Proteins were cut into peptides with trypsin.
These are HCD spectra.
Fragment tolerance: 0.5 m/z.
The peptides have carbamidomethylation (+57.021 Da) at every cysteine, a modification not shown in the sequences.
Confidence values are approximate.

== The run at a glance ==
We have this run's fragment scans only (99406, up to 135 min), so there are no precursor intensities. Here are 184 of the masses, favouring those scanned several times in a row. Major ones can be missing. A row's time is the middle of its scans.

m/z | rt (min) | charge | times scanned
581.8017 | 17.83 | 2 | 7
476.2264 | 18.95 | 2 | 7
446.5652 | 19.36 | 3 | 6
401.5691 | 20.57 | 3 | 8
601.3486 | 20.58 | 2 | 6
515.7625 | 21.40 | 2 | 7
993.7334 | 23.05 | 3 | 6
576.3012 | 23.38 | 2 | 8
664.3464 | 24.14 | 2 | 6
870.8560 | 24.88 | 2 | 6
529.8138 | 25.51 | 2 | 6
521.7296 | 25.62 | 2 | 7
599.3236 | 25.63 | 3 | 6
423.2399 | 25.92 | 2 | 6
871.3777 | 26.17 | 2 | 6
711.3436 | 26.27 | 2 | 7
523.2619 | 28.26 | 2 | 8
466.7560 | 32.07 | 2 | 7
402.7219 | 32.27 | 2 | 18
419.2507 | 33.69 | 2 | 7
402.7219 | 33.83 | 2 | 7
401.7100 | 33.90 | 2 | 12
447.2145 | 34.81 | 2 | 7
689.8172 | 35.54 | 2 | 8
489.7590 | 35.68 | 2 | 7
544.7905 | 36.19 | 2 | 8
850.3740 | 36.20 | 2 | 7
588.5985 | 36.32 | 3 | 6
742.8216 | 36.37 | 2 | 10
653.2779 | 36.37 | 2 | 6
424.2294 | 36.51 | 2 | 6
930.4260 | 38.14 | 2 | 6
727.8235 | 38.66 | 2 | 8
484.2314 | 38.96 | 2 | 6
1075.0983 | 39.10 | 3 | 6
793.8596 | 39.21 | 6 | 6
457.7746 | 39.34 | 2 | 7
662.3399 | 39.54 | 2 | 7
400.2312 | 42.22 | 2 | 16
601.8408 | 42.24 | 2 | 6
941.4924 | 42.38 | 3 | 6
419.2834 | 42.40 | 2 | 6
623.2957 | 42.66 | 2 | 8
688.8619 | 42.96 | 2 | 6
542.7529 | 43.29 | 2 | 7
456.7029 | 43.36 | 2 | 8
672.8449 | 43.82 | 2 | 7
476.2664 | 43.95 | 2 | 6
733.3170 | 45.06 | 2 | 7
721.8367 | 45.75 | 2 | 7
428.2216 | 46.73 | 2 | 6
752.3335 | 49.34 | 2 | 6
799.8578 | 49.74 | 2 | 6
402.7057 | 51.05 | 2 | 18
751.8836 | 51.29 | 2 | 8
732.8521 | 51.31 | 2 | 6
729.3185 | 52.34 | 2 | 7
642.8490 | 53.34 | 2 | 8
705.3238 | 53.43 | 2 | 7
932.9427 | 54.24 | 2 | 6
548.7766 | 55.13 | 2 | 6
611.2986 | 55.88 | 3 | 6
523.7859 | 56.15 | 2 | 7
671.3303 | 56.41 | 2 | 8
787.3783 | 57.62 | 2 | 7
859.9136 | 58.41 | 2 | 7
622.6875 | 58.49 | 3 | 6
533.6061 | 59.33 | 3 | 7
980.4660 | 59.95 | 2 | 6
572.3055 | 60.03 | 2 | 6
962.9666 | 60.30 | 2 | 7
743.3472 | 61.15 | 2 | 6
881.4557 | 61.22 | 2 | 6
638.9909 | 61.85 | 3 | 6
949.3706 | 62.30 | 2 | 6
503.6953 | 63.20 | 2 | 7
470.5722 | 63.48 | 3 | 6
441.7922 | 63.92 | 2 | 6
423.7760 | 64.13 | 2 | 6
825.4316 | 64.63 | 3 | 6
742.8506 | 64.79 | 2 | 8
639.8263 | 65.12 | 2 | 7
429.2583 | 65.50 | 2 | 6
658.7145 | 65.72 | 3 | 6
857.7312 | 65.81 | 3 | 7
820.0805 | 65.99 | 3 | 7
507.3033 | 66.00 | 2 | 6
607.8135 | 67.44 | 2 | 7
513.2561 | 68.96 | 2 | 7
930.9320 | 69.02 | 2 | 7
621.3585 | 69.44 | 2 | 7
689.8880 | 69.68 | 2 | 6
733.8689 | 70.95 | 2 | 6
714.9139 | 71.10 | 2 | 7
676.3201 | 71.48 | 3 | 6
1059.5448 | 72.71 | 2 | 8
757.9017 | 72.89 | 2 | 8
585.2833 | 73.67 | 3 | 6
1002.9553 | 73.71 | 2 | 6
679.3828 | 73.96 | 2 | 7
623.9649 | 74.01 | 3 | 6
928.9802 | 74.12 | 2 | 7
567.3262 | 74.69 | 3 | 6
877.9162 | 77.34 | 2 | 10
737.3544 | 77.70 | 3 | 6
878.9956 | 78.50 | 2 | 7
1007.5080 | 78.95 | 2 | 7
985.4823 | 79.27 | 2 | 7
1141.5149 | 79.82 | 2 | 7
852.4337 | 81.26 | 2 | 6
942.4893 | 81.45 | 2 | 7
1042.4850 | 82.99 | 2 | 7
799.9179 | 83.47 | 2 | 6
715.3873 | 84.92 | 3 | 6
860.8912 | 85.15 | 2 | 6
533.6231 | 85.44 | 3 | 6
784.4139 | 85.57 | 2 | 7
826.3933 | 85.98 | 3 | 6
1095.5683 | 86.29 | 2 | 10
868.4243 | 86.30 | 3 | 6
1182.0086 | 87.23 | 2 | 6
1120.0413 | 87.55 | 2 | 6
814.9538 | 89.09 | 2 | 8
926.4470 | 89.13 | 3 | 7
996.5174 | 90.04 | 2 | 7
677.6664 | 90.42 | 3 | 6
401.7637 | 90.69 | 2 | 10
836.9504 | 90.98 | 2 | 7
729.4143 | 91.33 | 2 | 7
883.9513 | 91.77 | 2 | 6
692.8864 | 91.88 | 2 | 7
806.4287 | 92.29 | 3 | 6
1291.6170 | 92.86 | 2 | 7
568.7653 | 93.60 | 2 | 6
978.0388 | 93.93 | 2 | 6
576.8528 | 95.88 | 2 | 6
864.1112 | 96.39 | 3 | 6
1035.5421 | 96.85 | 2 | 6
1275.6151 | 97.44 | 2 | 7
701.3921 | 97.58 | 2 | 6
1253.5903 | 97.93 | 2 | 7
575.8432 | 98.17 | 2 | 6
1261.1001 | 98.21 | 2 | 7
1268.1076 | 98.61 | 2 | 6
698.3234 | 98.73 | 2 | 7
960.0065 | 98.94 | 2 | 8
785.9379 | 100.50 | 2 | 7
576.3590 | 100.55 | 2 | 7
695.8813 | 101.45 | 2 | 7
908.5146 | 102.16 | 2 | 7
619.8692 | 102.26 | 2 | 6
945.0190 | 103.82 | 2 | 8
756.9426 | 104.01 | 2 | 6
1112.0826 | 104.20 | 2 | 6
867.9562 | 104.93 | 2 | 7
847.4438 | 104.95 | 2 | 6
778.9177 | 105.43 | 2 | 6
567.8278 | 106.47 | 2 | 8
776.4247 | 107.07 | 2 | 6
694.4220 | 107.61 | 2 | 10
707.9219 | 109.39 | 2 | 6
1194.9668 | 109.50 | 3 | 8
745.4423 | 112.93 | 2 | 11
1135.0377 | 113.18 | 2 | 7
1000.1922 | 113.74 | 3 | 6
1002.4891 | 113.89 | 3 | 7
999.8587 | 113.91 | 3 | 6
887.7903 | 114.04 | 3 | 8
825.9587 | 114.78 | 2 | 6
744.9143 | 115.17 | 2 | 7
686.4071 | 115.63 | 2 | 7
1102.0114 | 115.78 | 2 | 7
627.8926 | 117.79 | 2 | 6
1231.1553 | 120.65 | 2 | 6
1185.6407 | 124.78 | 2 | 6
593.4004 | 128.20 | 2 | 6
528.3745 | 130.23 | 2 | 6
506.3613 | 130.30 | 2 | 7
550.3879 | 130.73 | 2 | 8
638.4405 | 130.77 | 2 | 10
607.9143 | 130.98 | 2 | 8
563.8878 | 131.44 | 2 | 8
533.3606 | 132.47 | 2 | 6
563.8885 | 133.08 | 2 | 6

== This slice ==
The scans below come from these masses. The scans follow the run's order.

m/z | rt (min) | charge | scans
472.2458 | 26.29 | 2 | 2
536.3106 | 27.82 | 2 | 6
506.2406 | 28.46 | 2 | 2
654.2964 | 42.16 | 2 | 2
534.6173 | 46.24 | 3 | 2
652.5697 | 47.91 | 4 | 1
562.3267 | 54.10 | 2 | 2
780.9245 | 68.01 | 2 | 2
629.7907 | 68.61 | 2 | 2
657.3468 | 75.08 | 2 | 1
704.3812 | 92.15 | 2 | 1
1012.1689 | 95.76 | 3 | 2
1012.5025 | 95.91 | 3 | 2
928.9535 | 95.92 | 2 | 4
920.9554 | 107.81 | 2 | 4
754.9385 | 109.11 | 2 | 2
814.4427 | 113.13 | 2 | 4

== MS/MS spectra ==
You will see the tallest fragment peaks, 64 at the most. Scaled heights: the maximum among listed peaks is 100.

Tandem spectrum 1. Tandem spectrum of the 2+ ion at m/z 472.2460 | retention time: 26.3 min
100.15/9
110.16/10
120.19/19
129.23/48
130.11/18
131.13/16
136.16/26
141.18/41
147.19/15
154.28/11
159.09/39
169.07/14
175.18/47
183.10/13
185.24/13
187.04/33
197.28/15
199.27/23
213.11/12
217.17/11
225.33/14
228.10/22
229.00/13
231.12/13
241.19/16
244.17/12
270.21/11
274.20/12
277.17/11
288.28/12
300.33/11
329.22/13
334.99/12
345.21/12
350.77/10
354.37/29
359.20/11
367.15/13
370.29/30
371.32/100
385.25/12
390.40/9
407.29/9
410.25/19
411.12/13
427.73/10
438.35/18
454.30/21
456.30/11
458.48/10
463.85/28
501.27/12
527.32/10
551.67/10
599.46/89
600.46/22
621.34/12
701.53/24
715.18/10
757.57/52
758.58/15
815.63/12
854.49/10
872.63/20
Rank 1: ADGTEVPVR (prob. 0.99)
Peaks accounted for:
159.09 → a_2
169.07 → b_2-H2O
175.18 → y_1
187.04 → b_2
244.17 → b_3
274.20 → y_2
300.33 → y_5++
345.21 → b_4
371.32 → y_3
456.30 → b_5-H2O
599.46 → y_5
600.46 → y_5 isotope
757.57 → y_7
758.58 → y_7 isotope
872.63 → y_8

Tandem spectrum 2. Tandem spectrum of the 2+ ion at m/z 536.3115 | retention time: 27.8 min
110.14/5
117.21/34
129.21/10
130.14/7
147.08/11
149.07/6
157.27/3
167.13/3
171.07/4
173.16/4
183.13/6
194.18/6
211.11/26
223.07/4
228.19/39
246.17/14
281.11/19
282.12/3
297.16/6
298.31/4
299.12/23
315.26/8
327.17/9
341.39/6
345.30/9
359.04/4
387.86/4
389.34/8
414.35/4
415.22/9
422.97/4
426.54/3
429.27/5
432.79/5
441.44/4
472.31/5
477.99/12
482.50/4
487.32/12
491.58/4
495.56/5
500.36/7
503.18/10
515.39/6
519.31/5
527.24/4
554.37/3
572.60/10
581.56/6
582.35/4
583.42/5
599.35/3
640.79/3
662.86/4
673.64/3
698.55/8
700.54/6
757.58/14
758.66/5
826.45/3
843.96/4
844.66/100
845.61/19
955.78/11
Rank 1: VQSGQGGIVVK (prob. 0.99)
Peaks accounted for:
129.21 → y_1-H2O
147.08 → y_1
211.11 → b_2-NH3
228.19 → b_2
246.17 → y_2
297.16 → b_3-H2O
315.26 → b_3
345.30 → y_3
422.97 → y_9++
441.44 → y_4-NH3
472.31 → a_5
477.99 → y_10-H2O++
500.36 → b_5
515.39 → y_5
572.60 → y_6
700.54 → y_7
757.58 → y_8
758.66 → y_8 isotope
826.45 → b_9
844.66 → y_9
845.61 → y_9 isotope

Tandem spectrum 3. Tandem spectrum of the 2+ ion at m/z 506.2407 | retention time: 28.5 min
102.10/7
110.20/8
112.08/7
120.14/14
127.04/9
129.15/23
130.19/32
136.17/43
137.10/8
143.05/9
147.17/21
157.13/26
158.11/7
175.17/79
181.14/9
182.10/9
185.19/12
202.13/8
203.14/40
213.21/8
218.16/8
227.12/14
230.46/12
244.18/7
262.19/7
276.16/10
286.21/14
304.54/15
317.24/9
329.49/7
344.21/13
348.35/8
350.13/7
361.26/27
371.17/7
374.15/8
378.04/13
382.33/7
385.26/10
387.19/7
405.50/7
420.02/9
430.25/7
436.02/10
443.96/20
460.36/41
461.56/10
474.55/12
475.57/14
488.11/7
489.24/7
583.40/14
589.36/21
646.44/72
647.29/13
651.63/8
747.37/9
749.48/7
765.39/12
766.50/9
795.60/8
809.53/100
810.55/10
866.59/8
Rank 1: TTYGEVADR (prob. 0.99)
Peaks accounted for:
136.17 → immonium Y
157.13 → y_1-H2O
175.17 → y_1 or a_2
185.19 → b_2-H2O
203.14 → b_2
344.21 → y_3-NH3
348.35 → b_3-H2O
361.26 → y_3
405.50 → y_7++
460.36 → y_4
589.36 → y_5
646.44 → y_6
647.29 → y_6 isotope
809.53 → y_7
810.55 → y_7 isotope

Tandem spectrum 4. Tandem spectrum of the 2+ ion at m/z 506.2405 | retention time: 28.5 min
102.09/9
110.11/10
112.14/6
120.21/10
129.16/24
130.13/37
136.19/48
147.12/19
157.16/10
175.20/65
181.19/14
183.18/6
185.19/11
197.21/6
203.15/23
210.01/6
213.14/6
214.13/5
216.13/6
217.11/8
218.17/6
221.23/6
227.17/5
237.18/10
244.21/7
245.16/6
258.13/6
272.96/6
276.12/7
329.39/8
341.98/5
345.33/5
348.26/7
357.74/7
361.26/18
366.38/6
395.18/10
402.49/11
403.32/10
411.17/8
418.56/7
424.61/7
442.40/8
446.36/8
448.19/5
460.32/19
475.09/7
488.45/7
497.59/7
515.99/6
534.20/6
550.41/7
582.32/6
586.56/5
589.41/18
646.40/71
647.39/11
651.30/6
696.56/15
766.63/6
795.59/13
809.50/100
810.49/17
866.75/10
Same precursor as scan 3 and at about the same time. The peaks in common include scan 3's b_2, y_3, y_4, y_5, y_6 and y_7.
Rank 1: TTYGEVADR (prob. 0.99)
Peaks accounted for:
136.19 → immonium Y
157.16 → y_1-H2O
175.20 → y_1 or a_2
185.19 → b_2-H2O
203.15 → b_2
348.26 → b_3-H2O
361.26 → y_3
366.38 → b_3
442.40 → y_4-H2O
460.32 → y_4
534.20 → b_5-H2O
589.41 → y_5
646.40 → y_6
647.39 → y_6 isotope
651.30 → b_6
809.50 → y_7
810.49 → y_7 isotope

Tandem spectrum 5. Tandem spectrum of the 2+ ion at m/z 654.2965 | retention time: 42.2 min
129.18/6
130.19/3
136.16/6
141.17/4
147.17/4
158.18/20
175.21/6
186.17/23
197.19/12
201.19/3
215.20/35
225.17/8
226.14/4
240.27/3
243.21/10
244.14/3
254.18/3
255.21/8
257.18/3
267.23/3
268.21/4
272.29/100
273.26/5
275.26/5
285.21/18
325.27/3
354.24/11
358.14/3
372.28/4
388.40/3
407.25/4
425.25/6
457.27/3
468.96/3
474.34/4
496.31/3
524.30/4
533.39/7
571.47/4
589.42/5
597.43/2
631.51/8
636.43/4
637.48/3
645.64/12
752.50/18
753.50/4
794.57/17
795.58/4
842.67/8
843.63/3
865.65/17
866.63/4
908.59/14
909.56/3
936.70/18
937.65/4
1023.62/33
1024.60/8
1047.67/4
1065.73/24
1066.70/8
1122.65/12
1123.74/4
Rank 1: NAVDGVYDSDPR (prob. 0.99)
Peaks accounted for:
136.16 → immonium Y
158.18 → a_2 or y_1-NH3
175.21 → y_1
186.17 → b_2
255.21 → y_2-NH3
267.23 → b_3-H2O
268.21 → b_3-NH3
272.29 → y_2
285.21 → b_3
372.28 → a_4
474.34 → y_4
571.47 → y_5-H2O
589.42 → y_5
597.43 → y_11++
645.64 → prec-H2O++
752.50 → y_6
753.50 → y_6 isotope
908.59 → y_8
909.56 → y_8 isotope
1023.62 → y_9
1024.60 → y_9 isotope
1122.65 → y_10
1123.74 → y_10 isotope

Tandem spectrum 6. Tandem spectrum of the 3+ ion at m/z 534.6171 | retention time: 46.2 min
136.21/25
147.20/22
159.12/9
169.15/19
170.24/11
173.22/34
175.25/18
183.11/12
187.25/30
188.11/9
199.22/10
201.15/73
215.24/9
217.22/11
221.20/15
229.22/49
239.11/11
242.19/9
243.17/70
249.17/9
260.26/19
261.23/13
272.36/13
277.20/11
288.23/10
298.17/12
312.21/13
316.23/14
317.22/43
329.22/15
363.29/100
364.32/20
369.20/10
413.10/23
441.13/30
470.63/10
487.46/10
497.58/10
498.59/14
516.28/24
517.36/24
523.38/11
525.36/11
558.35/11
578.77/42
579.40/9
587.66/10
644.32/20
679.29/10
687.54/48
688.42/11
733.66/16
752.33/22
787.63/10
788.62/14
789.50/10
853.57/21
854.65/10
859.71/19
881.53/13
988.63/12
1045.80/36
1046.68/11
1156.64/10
Rank 1: VESLQGEAGDKVELK (prob. 0.99)
Peaks accounted for:
147.20 → y_1
201.15 → a_2
229.22 → b_2
260.26 → y_2
288.23 → a_3
316.23 → b_3
363.29 → b_7-H2O++
523.38 → y_10++
587.66 → y_11++
687.54 → y_13++
788.62 → y_7
859.71 → y_8
988.63 → y_9
1045.80 → y_10
1046.68 → y_10 isotope
1156.64 → y_11-NH3

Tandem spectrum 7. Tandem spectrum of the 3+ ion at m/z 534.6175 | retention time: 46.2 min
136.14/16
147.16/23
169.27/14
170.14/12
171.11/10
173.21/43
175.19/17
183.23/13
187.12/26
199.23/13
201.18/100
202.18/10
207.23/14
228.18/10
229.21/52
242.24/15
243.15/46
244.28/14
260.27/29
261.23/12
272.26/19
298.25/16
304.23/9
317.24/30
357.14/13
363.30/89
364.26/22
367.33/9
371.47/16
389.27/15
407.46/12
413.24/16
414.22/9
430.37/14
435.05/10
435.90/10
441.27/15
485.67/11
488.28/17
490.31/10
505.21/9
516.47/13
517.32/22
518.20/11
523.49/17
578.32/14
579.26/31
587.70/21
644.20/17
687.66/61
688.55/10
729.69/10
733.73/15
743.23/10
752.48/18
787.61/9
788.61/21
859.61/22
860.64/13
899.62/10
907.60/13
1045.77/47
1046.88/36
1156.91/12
The same precursor as scan 6 and at about the same time. Shared peaks include scan 6's y_1, y_2, y_7, y_8, y_10, y_10++, y_11++ and y_13++.
Rank 1: VESLQGEAGDKVELK (prob. 0.99)
Peaks accounted for:
147.16 → y_1
201.18 → a_2
229.21 → b_2
242.24 → y_2-H2O
260.27 → y_2
298.25 → b_3-H2O
363.30 → b_7-H2O++
389.27 → y_3
430.37 → y_8++
488.28 → y_4
523.49 → y_10++
587.70 → y_11++
644.20 → y_12++
687.66 → y_13++
788.61 → y_7
859.61 → y_8
860.64 → y_8 isotope
1045.77 → y_10
1046.88 → y_10 isotope

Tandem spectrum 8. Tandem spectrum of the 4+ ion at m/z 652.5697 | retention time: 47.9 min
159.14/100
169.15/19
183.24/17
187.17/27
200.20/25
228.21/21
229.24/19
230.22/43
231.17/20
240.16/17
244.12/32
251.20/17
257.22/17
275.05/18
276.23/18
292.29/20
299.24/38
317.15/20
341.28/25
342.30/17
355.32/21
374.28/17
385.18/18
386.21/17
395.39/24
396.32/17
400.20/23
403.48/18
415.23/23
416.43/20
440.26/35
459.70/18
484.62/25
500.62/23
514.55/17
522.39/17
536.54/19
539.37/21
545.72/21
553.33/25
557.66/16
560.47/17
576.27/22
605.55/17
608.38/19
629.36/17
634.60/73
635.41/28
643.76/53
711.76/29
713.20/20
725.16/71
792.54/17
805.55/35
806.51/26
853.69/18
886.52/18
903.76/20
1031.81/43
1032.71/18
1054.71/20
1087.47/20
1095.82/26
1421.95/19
Rank 1: SAASVQGSLVM(ox)HPINEYGSEEQKK at M+2 (prob. 0.80) / SAASVQGSLVM(ox)HPIN(deam)EYGSEEQKK at M+1 (prob. 0.20)
The 1 Da shift has two readings: isotope or deamidation.
Peaks accounted for, taking the likeliest candidate:
159.14 → b_2
230.22 → b_3
257.22 → y_2-H2O
275.05 → y_2
299.24 → b_4-H2O
317.15 → b_4
403.48 → y_3 or y_7++
711.76 → y_12++
805.55 → y_7
853.69 → y_14++
1031.81 → y_18++
1095.82 → y_19++
1421.95 → y_12

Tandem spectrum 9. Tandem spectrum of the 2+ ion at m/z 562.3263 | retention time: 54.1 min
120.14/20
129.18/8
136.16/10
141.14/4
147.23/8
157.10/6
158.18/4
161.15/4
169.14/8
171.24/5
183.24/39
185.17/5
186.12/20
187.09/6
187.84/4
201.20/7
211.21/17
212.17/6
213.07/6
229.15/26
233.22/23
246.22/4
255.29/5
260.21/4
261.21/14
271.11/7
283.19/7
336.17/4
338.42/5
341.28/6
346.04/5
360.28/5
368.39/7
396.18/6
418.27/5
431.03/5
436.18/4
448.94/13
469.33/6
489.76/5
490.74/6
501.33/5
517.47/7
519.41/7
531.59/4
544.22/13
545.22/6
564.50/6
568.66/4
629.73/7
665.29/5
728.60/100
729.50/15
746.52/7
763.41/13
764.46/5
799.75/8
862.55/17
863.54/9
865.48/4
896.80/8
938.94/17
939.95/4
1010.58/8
Rank 1: ANPIPNVGTIK (prob. 0.99)
Peaks accounted for:
129.18 → y_1-H2O
147.23 → y_1
169.14 → b_2-NH3
186.12 → b_2
255.29 → a_3
260.21 → y_2
283.19 → b_3
368.39 → a_4
396.18 → b_4
418.27 → y_4
517.47 → y_5
728.60 → y_7
729.50 → y_7 isotope
746.52 → b_8-NH3
763.41 → b_8
764.46 → b_8 isotope
938.94 → y_9
939.95 → y_9 isotope

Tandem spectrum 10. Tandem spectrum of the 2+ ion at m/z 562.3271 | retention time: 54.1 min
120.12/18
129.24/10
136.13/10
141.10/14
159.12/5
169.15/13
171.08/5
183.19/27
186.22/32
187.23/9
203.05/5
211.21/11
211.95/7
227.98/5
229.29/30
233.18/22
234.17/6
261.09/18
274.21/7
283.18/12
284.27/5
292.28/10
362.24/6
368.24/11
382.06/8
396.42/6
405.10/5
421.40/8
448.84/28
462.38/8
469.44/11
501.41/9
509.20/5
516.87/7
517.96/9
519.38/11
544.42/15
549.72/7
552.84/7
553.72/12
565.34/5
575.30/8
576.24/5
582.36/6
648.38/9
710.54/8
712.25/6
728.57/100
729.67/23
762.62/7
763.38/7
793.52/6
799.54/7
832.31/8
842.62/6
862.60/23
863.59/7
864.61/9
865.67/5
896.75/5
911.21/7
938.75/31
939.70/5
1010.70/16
Same precursor as scan 9 and at about the same time. The peaks in common include that scan's b_2, b_3, b_4, b_8, y_7 and y_9.
Rank 1: ANPIPNVGTIK (prob. 0.99)
Peaks accounted for:
129.24 → y_1-H2O
169.15 → b_2-NH3
186.22 → b_2
283.18 → b_3
368.24 → a_4
396.42 → b_4
421.40 → y_8++
553.72 → prec-H2O++
710.54 → y_7-H2O
728.57 → y_7
729.67 → y_7 isotope
763.38 → b_8
864.61 → b_9
865.67 → b_9 isotope
938.75 → y_9
939.70 → y_9 isotope

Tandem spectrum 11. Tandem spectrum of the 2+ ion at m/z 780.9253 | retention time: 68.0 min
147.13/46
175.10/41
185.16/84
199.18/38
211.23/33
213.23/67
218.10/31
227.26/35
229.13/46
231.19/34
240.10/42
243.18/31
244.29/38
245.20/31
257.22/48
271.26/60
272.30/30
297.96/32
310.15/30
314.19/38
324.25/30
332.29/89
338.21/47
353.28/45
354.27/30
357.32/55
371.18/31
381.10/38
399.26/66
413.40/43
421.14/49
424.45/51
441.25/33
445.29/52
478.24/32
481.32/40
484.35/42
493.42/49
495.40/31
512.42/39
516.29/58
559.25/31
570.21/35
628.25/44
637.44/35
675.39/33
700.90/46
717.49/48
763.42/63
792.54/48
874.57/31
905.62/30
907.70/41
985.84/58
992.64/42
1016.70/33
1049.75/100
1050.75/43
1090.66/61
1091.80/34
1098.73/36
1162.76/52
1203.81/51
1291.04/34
Rank 1: AAQQLGSITM(ox)VIGQK (prob. 0.99)
Peaks accounted for:
147.13 → y_1
243.18 → a_3
257.22 → y_2-H2O
271.26 → b_3
332.29 → y_3
399.26 → b_4
445.29 → y_4
512.42 → b_5
792.54 → y_7
905.62 → y_8
992.64 → y_9
1049.75 → y_10
1050.75 → y_10 isotope
1162.76 → y_11

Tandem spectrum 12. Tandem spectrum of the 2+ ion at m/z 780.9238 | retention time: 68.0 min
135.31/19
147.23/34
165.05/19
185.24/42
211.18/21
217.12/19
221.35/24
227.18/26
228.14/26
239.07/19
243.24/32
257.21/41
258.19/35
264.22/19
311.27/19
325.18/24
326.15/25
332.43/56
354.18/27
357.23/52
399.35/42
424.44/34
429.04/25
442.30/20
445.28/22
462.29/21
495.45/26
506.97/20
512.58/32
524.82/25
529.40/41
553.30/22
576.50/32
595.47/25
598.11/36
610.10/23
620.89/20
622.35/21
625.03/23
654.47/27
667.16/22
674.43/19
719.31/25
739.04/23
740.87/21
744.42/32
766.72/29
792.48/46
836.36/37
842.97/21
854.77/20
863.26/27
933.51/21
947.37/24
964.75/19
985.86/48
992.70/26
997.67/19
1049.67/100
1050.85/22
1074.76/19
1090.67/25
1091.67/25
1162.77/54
The same precursor as scan 11 and at about the same time. The peaks in common include scan 11's b_5, y_1, y_3, y_4, y_7, y_9, y_10 and y_11.
Rank 1: AAQQLGSITM(ox)VIGQK (prob. 0.99)
Peaks accounted for:
147.23 → y_1
243.24 → a_3
257.21 → y_2-H2O
332.43 → y_3
399.35 → b_4
445.28 → y_4
495.45 → b_5-NH3
512.58 → b_5
674.43 → y_6-NH3
792.48 → y_7
992.70 → y_9
1049.67 → y_10
1050.85 → y_10 isotope
1162.77 → y_11

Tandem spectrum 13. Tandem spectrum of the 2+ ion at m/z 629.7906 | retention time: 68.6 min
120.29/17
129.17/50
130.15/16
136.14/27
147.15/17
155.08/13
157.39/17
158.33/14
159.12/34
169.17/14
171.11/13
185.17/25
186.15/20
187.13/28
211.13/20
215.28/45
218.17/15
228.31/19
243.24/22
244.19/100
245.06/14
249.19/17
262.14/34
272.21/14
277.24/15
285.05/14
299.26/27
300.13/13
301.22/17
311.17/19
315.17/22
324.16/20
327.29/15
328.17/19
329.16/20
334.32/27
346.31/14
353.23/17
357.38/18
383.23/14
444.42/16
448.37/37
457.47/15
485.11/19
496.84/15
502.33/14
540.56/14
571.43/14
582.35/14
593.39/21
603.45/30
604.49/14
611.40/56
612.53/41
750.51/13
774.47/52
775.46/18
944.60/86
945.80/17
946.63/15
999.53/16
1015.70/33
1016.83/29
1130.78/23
Rank 1: GADAGIYYWDK (prob. 0.99)
Peaks accounted for:
129.17 → b_2
136.14 → immonium Y
147.15 → y_1
159.12 → immonium W
244.19 → b_3
262.14 → y_2
315.17 → b_4
444.42 → y_6++
448.37 → y_3
593.39 → y_4-H2O
611.40 → y_4
774.47 → y_5
775.46 → y_5 isotope
944.60 → y_7
1015.70 → y_8

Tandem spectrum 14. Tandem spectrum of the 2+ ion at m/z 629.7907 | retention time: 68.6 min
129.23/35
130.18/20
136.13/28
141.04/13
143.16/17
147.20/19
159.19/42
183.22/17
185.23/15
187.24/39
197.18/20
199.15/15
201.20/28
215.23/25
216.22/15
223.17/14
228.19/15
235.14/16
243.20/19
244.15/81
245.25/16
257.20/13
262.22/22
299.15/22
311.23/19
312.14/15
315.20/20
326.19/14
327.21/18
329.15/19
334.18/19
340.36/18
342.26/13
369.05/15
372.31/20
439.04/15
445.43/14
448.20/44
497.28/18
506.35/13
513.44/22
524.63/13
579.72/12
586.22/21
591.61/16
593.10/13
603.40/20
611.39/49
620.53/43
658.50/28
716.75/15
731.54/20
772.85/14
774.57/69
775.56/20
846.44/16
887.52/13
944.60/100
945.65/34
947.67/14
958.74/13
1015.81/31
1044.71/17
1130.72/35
Same precursor as scan 13 and at about the same time. Recurring here: scan 13's b_4, y_1, y_2, y_3, y_4, y_5, y_7 and y_8.
Rank 1: GADAGIYYWDK (prob. 0.99)
Peaks accounted for:
129.23 → b_2
136.13 → immonium Y
147.20 → y_1
159.19 → immonium W
244.15 → b_3
262.22 → y_2
315.20 → b_4
372.31 → b_5
448.20 → y_3
611.39 → y_4
620.53 → prec-H2O++
774.57 → y_5
775.56 → y_5 isotope
887.52 → y_6
944.60 → y_7
945.65 → y_7 isotope
1015.81 → y_8
1130.72 → y_9

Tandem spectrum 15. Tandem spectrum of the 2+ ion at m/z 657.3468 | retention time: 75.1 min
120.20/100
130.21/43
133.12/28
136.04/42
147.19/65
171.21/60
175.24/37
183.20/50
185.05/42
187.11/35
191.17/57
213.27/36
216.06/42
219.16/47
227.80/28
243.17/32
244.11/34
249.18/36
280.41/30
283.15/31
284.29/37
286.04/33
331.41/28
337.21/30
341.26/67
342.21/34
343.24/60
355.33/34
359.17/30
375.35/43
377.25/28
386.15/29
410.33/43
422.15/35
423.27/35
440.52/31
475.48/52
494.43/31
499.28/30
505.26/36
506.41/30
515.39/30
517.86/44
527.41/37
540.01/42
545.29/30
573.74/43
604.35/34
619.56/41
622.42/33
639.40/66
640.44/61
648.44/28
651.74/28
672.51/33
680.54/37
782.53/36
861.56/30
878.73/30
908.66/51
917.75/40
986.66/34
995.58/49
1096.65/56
Rank 1: unidentified

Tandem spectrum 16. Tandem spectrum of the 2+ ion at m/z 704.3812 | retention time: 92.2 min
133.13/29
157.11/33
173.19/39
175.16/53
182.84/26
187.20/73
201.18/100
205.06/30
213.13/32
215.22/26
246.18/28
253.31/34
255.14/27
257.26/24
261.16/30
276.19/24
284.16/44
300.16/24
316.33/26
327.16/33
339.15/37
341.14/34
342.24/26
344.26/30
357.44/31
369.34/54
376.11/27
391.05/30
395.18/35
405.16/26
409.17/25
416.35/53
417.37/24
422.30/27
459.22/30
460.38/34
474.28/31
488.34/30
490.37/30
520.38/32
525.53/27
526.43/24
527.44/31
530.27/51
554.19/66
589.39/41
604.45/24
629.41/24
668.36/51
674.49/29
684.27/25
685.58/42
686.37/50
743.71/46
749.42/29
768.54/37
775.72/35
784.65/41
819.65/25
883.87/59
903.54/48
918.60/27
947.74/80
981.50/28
Rank 1: AELFDM(ox)GVLAVVK (prob. 0.90)
Peaks accounted for:
173.19 → a_2
201.18 → b_2
246.18 → y_2
416.35 → y_4
474.28 → y_9++
604.45 → y_11++
685.58 → y_7
947.74 → y_9

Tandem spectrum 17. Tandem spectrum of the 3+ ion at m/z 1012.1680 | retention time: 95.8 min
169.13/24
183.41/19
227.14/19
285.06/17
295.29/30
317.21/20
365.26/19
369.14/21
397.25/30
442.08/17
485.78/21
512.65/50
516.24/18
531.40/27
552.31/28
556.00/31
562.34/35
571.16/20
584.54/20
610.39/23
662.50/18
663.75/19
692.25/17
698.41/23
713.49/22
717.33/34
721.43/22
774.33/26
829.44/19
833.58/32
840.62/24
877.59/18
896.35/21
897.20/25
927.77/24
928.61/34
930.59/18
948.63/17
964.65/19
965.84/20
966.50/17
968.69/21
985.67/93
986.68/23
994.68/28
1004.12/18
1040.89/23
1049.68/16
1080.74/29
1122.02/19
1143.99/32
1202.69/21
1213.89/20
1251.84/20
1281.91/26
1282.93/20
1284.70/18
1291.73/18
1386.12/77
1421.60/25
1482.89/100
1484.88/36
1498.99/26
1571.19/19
Rank 1: GGPATHLGFGADSLAISPDGATLYYAPTASR (prob. 0.30) / another sequence or form (prob. 0.70)
Peaks accounted for:
531.40 → y_5
877.59 → y_17++ or b_10-H2O
928.61 → y_8
948.63 → b_11-H2O
966.50 → b_11
1213.89 → y_11
1482.89 → y_14

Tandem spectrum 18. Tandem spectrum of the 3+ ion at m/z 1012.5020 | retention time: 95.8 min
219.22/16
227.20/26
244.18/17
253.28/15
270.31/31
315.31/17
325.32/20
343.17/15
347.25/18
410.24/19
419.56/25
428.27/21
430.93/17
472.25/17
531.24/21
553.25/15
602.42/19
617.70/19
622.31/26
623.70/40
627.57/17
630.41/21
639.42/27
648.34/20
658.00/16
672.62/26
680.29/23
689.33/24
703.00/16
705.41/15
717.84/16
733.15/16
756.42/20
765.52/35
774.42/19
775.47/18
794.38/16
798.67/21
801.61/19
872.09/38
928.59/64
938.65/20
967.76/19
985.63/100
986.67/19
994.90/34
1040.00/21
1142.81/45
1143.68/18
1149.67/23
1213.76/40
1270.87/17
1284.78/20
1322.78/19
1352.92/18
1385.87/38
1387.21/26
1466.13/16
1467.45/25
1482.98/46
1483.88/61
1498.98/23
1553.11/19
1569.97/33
Rank 1: GGPATHLGFGADSLAISPDGATLYYAPTASR at M+1 (prob. 0.90)
Peaks accounted for:
315.31 → y_3-H2O
602.42 → y_6
765.52 → y_7
928.59 → y_8
1142.81 → y_10
1143.68 → y_10 isotope
1213.76 → y_11
1270.87 → y_12
1352.92 → b_15
1385.87 → y_13
1387.21 → b_29++
1482.98 → y_14
1569.97 → y_15

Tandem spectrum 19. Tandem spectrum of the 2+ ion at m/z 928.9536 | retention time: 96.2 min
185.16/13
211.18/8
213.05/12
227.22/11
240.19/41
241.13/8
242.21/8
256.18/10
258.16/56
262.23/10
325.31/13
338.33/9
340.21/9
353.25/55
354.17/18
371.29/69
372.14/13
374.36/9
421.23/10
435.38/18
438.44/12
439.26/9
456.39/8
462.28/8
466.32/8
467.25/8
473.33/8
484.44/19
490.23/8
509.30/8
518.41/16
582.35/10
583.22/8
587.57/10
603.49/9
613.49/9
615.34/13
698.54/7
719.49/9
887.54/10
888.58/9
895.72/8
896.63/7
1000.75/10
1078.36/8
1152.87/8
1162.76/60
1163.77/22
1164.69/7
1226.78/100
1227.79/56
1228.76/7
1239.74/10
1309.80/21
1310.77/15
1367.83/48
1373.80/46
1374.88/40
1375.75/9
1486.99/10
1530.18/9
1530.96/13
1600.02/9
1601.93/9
Rank 1: EQLIFPEITYDM(ox)VDK (prob. 0.99)
Peaks accounted for:
240.19 → b_2-H2O
258.16 → b_2
262.23 → y_2
353.25 → b_3-H2O
354.17 → b_3-H2O isotope
371.29 → b_3
372.14 → b_3 isotope
435.38 → y_7-H2O++
456.39 → a_4
466.32 → b_4-H2O
484.44 → b_4
603.49 → a_5
613.49 → b_5-H2O
887.54 → y_7
1226.78 → y_10
1227.79 → y_10 isotope
1373.80 → y_11
1374.88 → y_11 isotope
1486.99 → y_12
1600.02 → y_13

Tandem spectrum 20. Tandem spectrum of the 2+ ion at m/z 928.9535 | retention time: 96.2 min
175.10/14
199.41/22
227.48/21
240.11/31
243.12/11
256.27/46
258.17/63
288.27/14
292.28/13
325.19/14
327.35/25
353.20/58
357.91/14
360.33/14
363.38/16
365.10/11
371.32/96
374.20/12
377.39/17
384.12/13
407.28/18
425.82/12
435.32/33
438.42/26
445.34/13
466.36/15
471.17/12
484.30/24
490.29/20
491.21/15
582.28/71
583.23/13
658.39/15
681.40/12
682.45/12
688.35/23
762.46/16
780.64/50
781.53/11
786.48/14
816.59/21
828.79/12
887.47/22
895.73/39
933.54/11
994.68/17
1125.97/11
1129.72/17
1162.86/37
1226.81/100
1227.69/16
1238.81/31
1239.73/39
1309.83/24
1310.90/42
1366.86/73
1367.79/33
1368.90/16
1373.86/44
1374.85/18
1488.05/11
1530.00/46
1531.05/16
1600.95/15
The same precursor as scan 19 and at about the same time. Recurring here: scan 19's b_2, b_3, b_4, y_7, y_10 and y_11.
Rank 1: EQLIFPEITYDM(ox)VDK (prob. 0.99)
Peaks accounted for:
240.11 → b_2-H2O
258.17 → b_2
353.20 → b_3-H2O
371.32 → b_3
466.36 → b_4-H2O
484.30 → b_4
490.29 → y_4-H2O
786.48 → y_6
887.47 → y_7
1129.72 → y_9
1226.81 → y_10
1227.69 → y_10 isotope
1373.86 → y_11
1374.85 → y_11 isotope

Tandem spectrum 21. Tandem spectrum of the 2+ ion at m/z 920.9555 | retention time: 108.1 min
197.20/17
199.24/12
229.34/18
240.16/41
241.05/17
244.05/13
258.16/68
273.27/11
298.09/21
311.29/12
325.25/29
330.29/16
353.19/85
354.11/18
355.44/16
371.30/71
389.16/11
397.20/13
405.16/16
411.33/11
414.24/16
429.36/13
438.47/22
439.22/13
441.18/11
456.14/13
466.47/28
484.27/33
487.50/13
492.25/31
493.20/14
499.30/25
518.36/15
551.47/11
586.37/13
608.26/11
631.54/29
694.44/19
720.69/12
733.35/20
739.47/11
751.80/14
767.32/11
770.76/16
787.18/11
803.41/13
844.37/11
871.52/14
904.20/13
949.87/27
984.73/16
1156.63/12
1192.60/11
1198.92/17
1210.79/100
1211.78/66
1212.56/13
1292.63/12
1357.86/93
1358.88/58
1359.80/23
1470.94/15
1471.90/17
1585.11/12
Compared with scan 20, the neutral mass is about 16.00 Da lighter. Recurring here: scan 20's b_2, b_3 and b_4. Moved by the same mass: that scan's y_7 to 871.52, y_10 to 1210.79, y_11 to 1357.86.
Rank 1: EQLIFPEITYDMVDK (prob. 0.99)
Peaks accounted for:
240.16 → b_2-H2O
258.16 → b_2
353.19 → b_3-H2O
354.11 → b_3-H2O isotope
371.30 → b_3
466.47 → b_4-H2O
484.27 → b_4
492.25 → y_4
493.20 → y_4 isotope
631.54 → b_5
871.52 → y_7
984.73 → y_8
1192.60 → y_10-H2O
1210.79 → y_10
1211.78 → y_10 isotope
1357.86 → y_11
1358.88 → y_11 isotope
1470.94 → y_12
1471.90 → y_12 isotope

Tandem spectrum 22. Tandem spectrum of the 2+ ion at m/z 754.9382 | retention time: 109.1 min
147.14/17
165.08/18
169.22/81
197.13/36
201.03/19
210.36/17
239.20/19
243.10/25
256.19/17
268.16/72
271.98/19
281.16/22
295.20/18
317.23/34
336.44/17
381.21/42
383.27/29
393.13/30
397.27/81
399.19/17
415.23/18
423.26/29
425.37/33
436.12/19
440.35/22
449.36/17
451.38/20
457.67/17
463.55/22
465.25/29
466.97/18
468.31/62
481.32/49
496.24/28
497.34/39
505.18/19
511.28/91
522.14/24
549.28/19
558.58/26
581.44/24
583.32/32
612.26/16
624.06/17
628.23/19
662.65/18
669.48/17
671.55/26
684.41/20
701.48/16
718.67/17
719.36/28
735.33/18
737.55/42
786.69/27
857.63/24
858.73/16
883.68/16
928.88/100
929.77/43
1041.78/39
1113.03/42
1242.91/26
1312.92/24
Rank 1: PVAEAIAADLGAIGIK (prob. 0.99)
Peaks accounted for:
147.14 → y_1
169.22 → a_2
197.13 → b_2
268.16 → b_3
317.23 → y_3
397.27 → b_4
440.35 → a_5
468.31 → b_5
558.58 → y_6
581.44 → b_6
671.55 → y_7
786.69 → y_8
857.63 → y_9
858.73 → y_9 isotope
928.88 → y_10
929.77 → y_10 isotope
1041.78 → y_11
1113.03 → y_12
1312.92 → y_14

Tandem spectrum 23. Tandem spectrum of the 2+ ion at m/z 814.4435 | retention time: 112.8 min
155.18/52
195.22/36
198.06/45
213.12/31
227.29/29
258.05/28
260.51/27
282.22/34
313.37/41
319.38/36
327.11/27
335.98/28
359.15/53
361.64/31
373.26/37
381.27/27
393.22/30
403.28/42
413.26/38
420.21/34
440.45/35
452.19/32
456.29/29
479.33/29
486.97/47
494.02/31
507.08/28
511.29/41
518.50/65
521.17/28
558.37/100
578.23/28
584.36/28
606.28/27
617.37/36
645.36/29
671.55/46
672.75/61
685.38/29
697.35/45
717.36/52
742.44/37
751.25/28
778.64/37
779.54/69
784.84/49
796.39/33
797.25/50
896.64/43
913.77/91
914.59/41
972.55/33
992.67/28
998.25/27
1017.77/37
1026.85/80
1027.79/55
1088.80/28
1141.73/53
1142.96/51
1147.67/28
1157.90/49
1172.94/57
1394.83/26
Rank 1: GFGPQDIELIAQIAR (prob. 0.99)
Peaks accounted for:
359.15 → b_4 or y_3
393.22 → y_7++
558.37 → y_5
584.36 → b_6-H2O
671.55 → y_6
784.84 → y_7
913.77 → y_8
914.59 → y_8 isotope
1026.85 → y_9
1027.79 → y_9 isotope
1141.73 → y_10

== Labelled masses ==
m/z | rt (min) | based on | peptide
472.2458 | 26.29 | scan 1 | ADGTEVPVR
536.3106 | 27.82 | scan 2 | VQSGQGGIVVK
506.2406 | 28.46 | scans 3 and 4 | TTYGEVADR
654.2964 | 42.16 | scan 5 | NAVDGVYDSDPR
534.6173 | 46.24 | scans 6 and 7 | VESLQGEAGDKVELK
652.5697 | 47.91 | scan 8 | SAASVQGSLVM(ox)HPINEYGSEEQKK at M+2 (uncertain)
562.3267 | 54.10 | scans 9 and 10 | ANPIPNVGTIK
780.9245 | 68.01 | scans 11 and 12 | AAQQLGSITM(ox)VIGQK
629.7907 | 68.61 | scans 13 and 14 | GADAGIYYWDK
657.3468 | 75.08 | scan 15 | unlabelled
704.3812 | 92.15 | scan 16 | AELFDM(ox)GVLAVVK
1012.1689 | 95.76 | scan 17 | GGPATHLGFGADSLAISPDGATLYYAPTASR (only a guess)
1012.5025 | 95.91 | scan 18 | GGPATHLGFGADSLAISPDGATLYYAPTASR at M+1
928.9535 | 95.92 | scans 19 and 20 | EQLIFPEITYDM(ox)VDK
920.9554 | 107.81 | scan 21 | EQLIFPEITYDMVDK
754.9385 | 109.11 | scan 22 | PVAEAIAADLGAIGIK
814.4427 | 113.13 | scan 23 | GFGPQDIELIAQIAR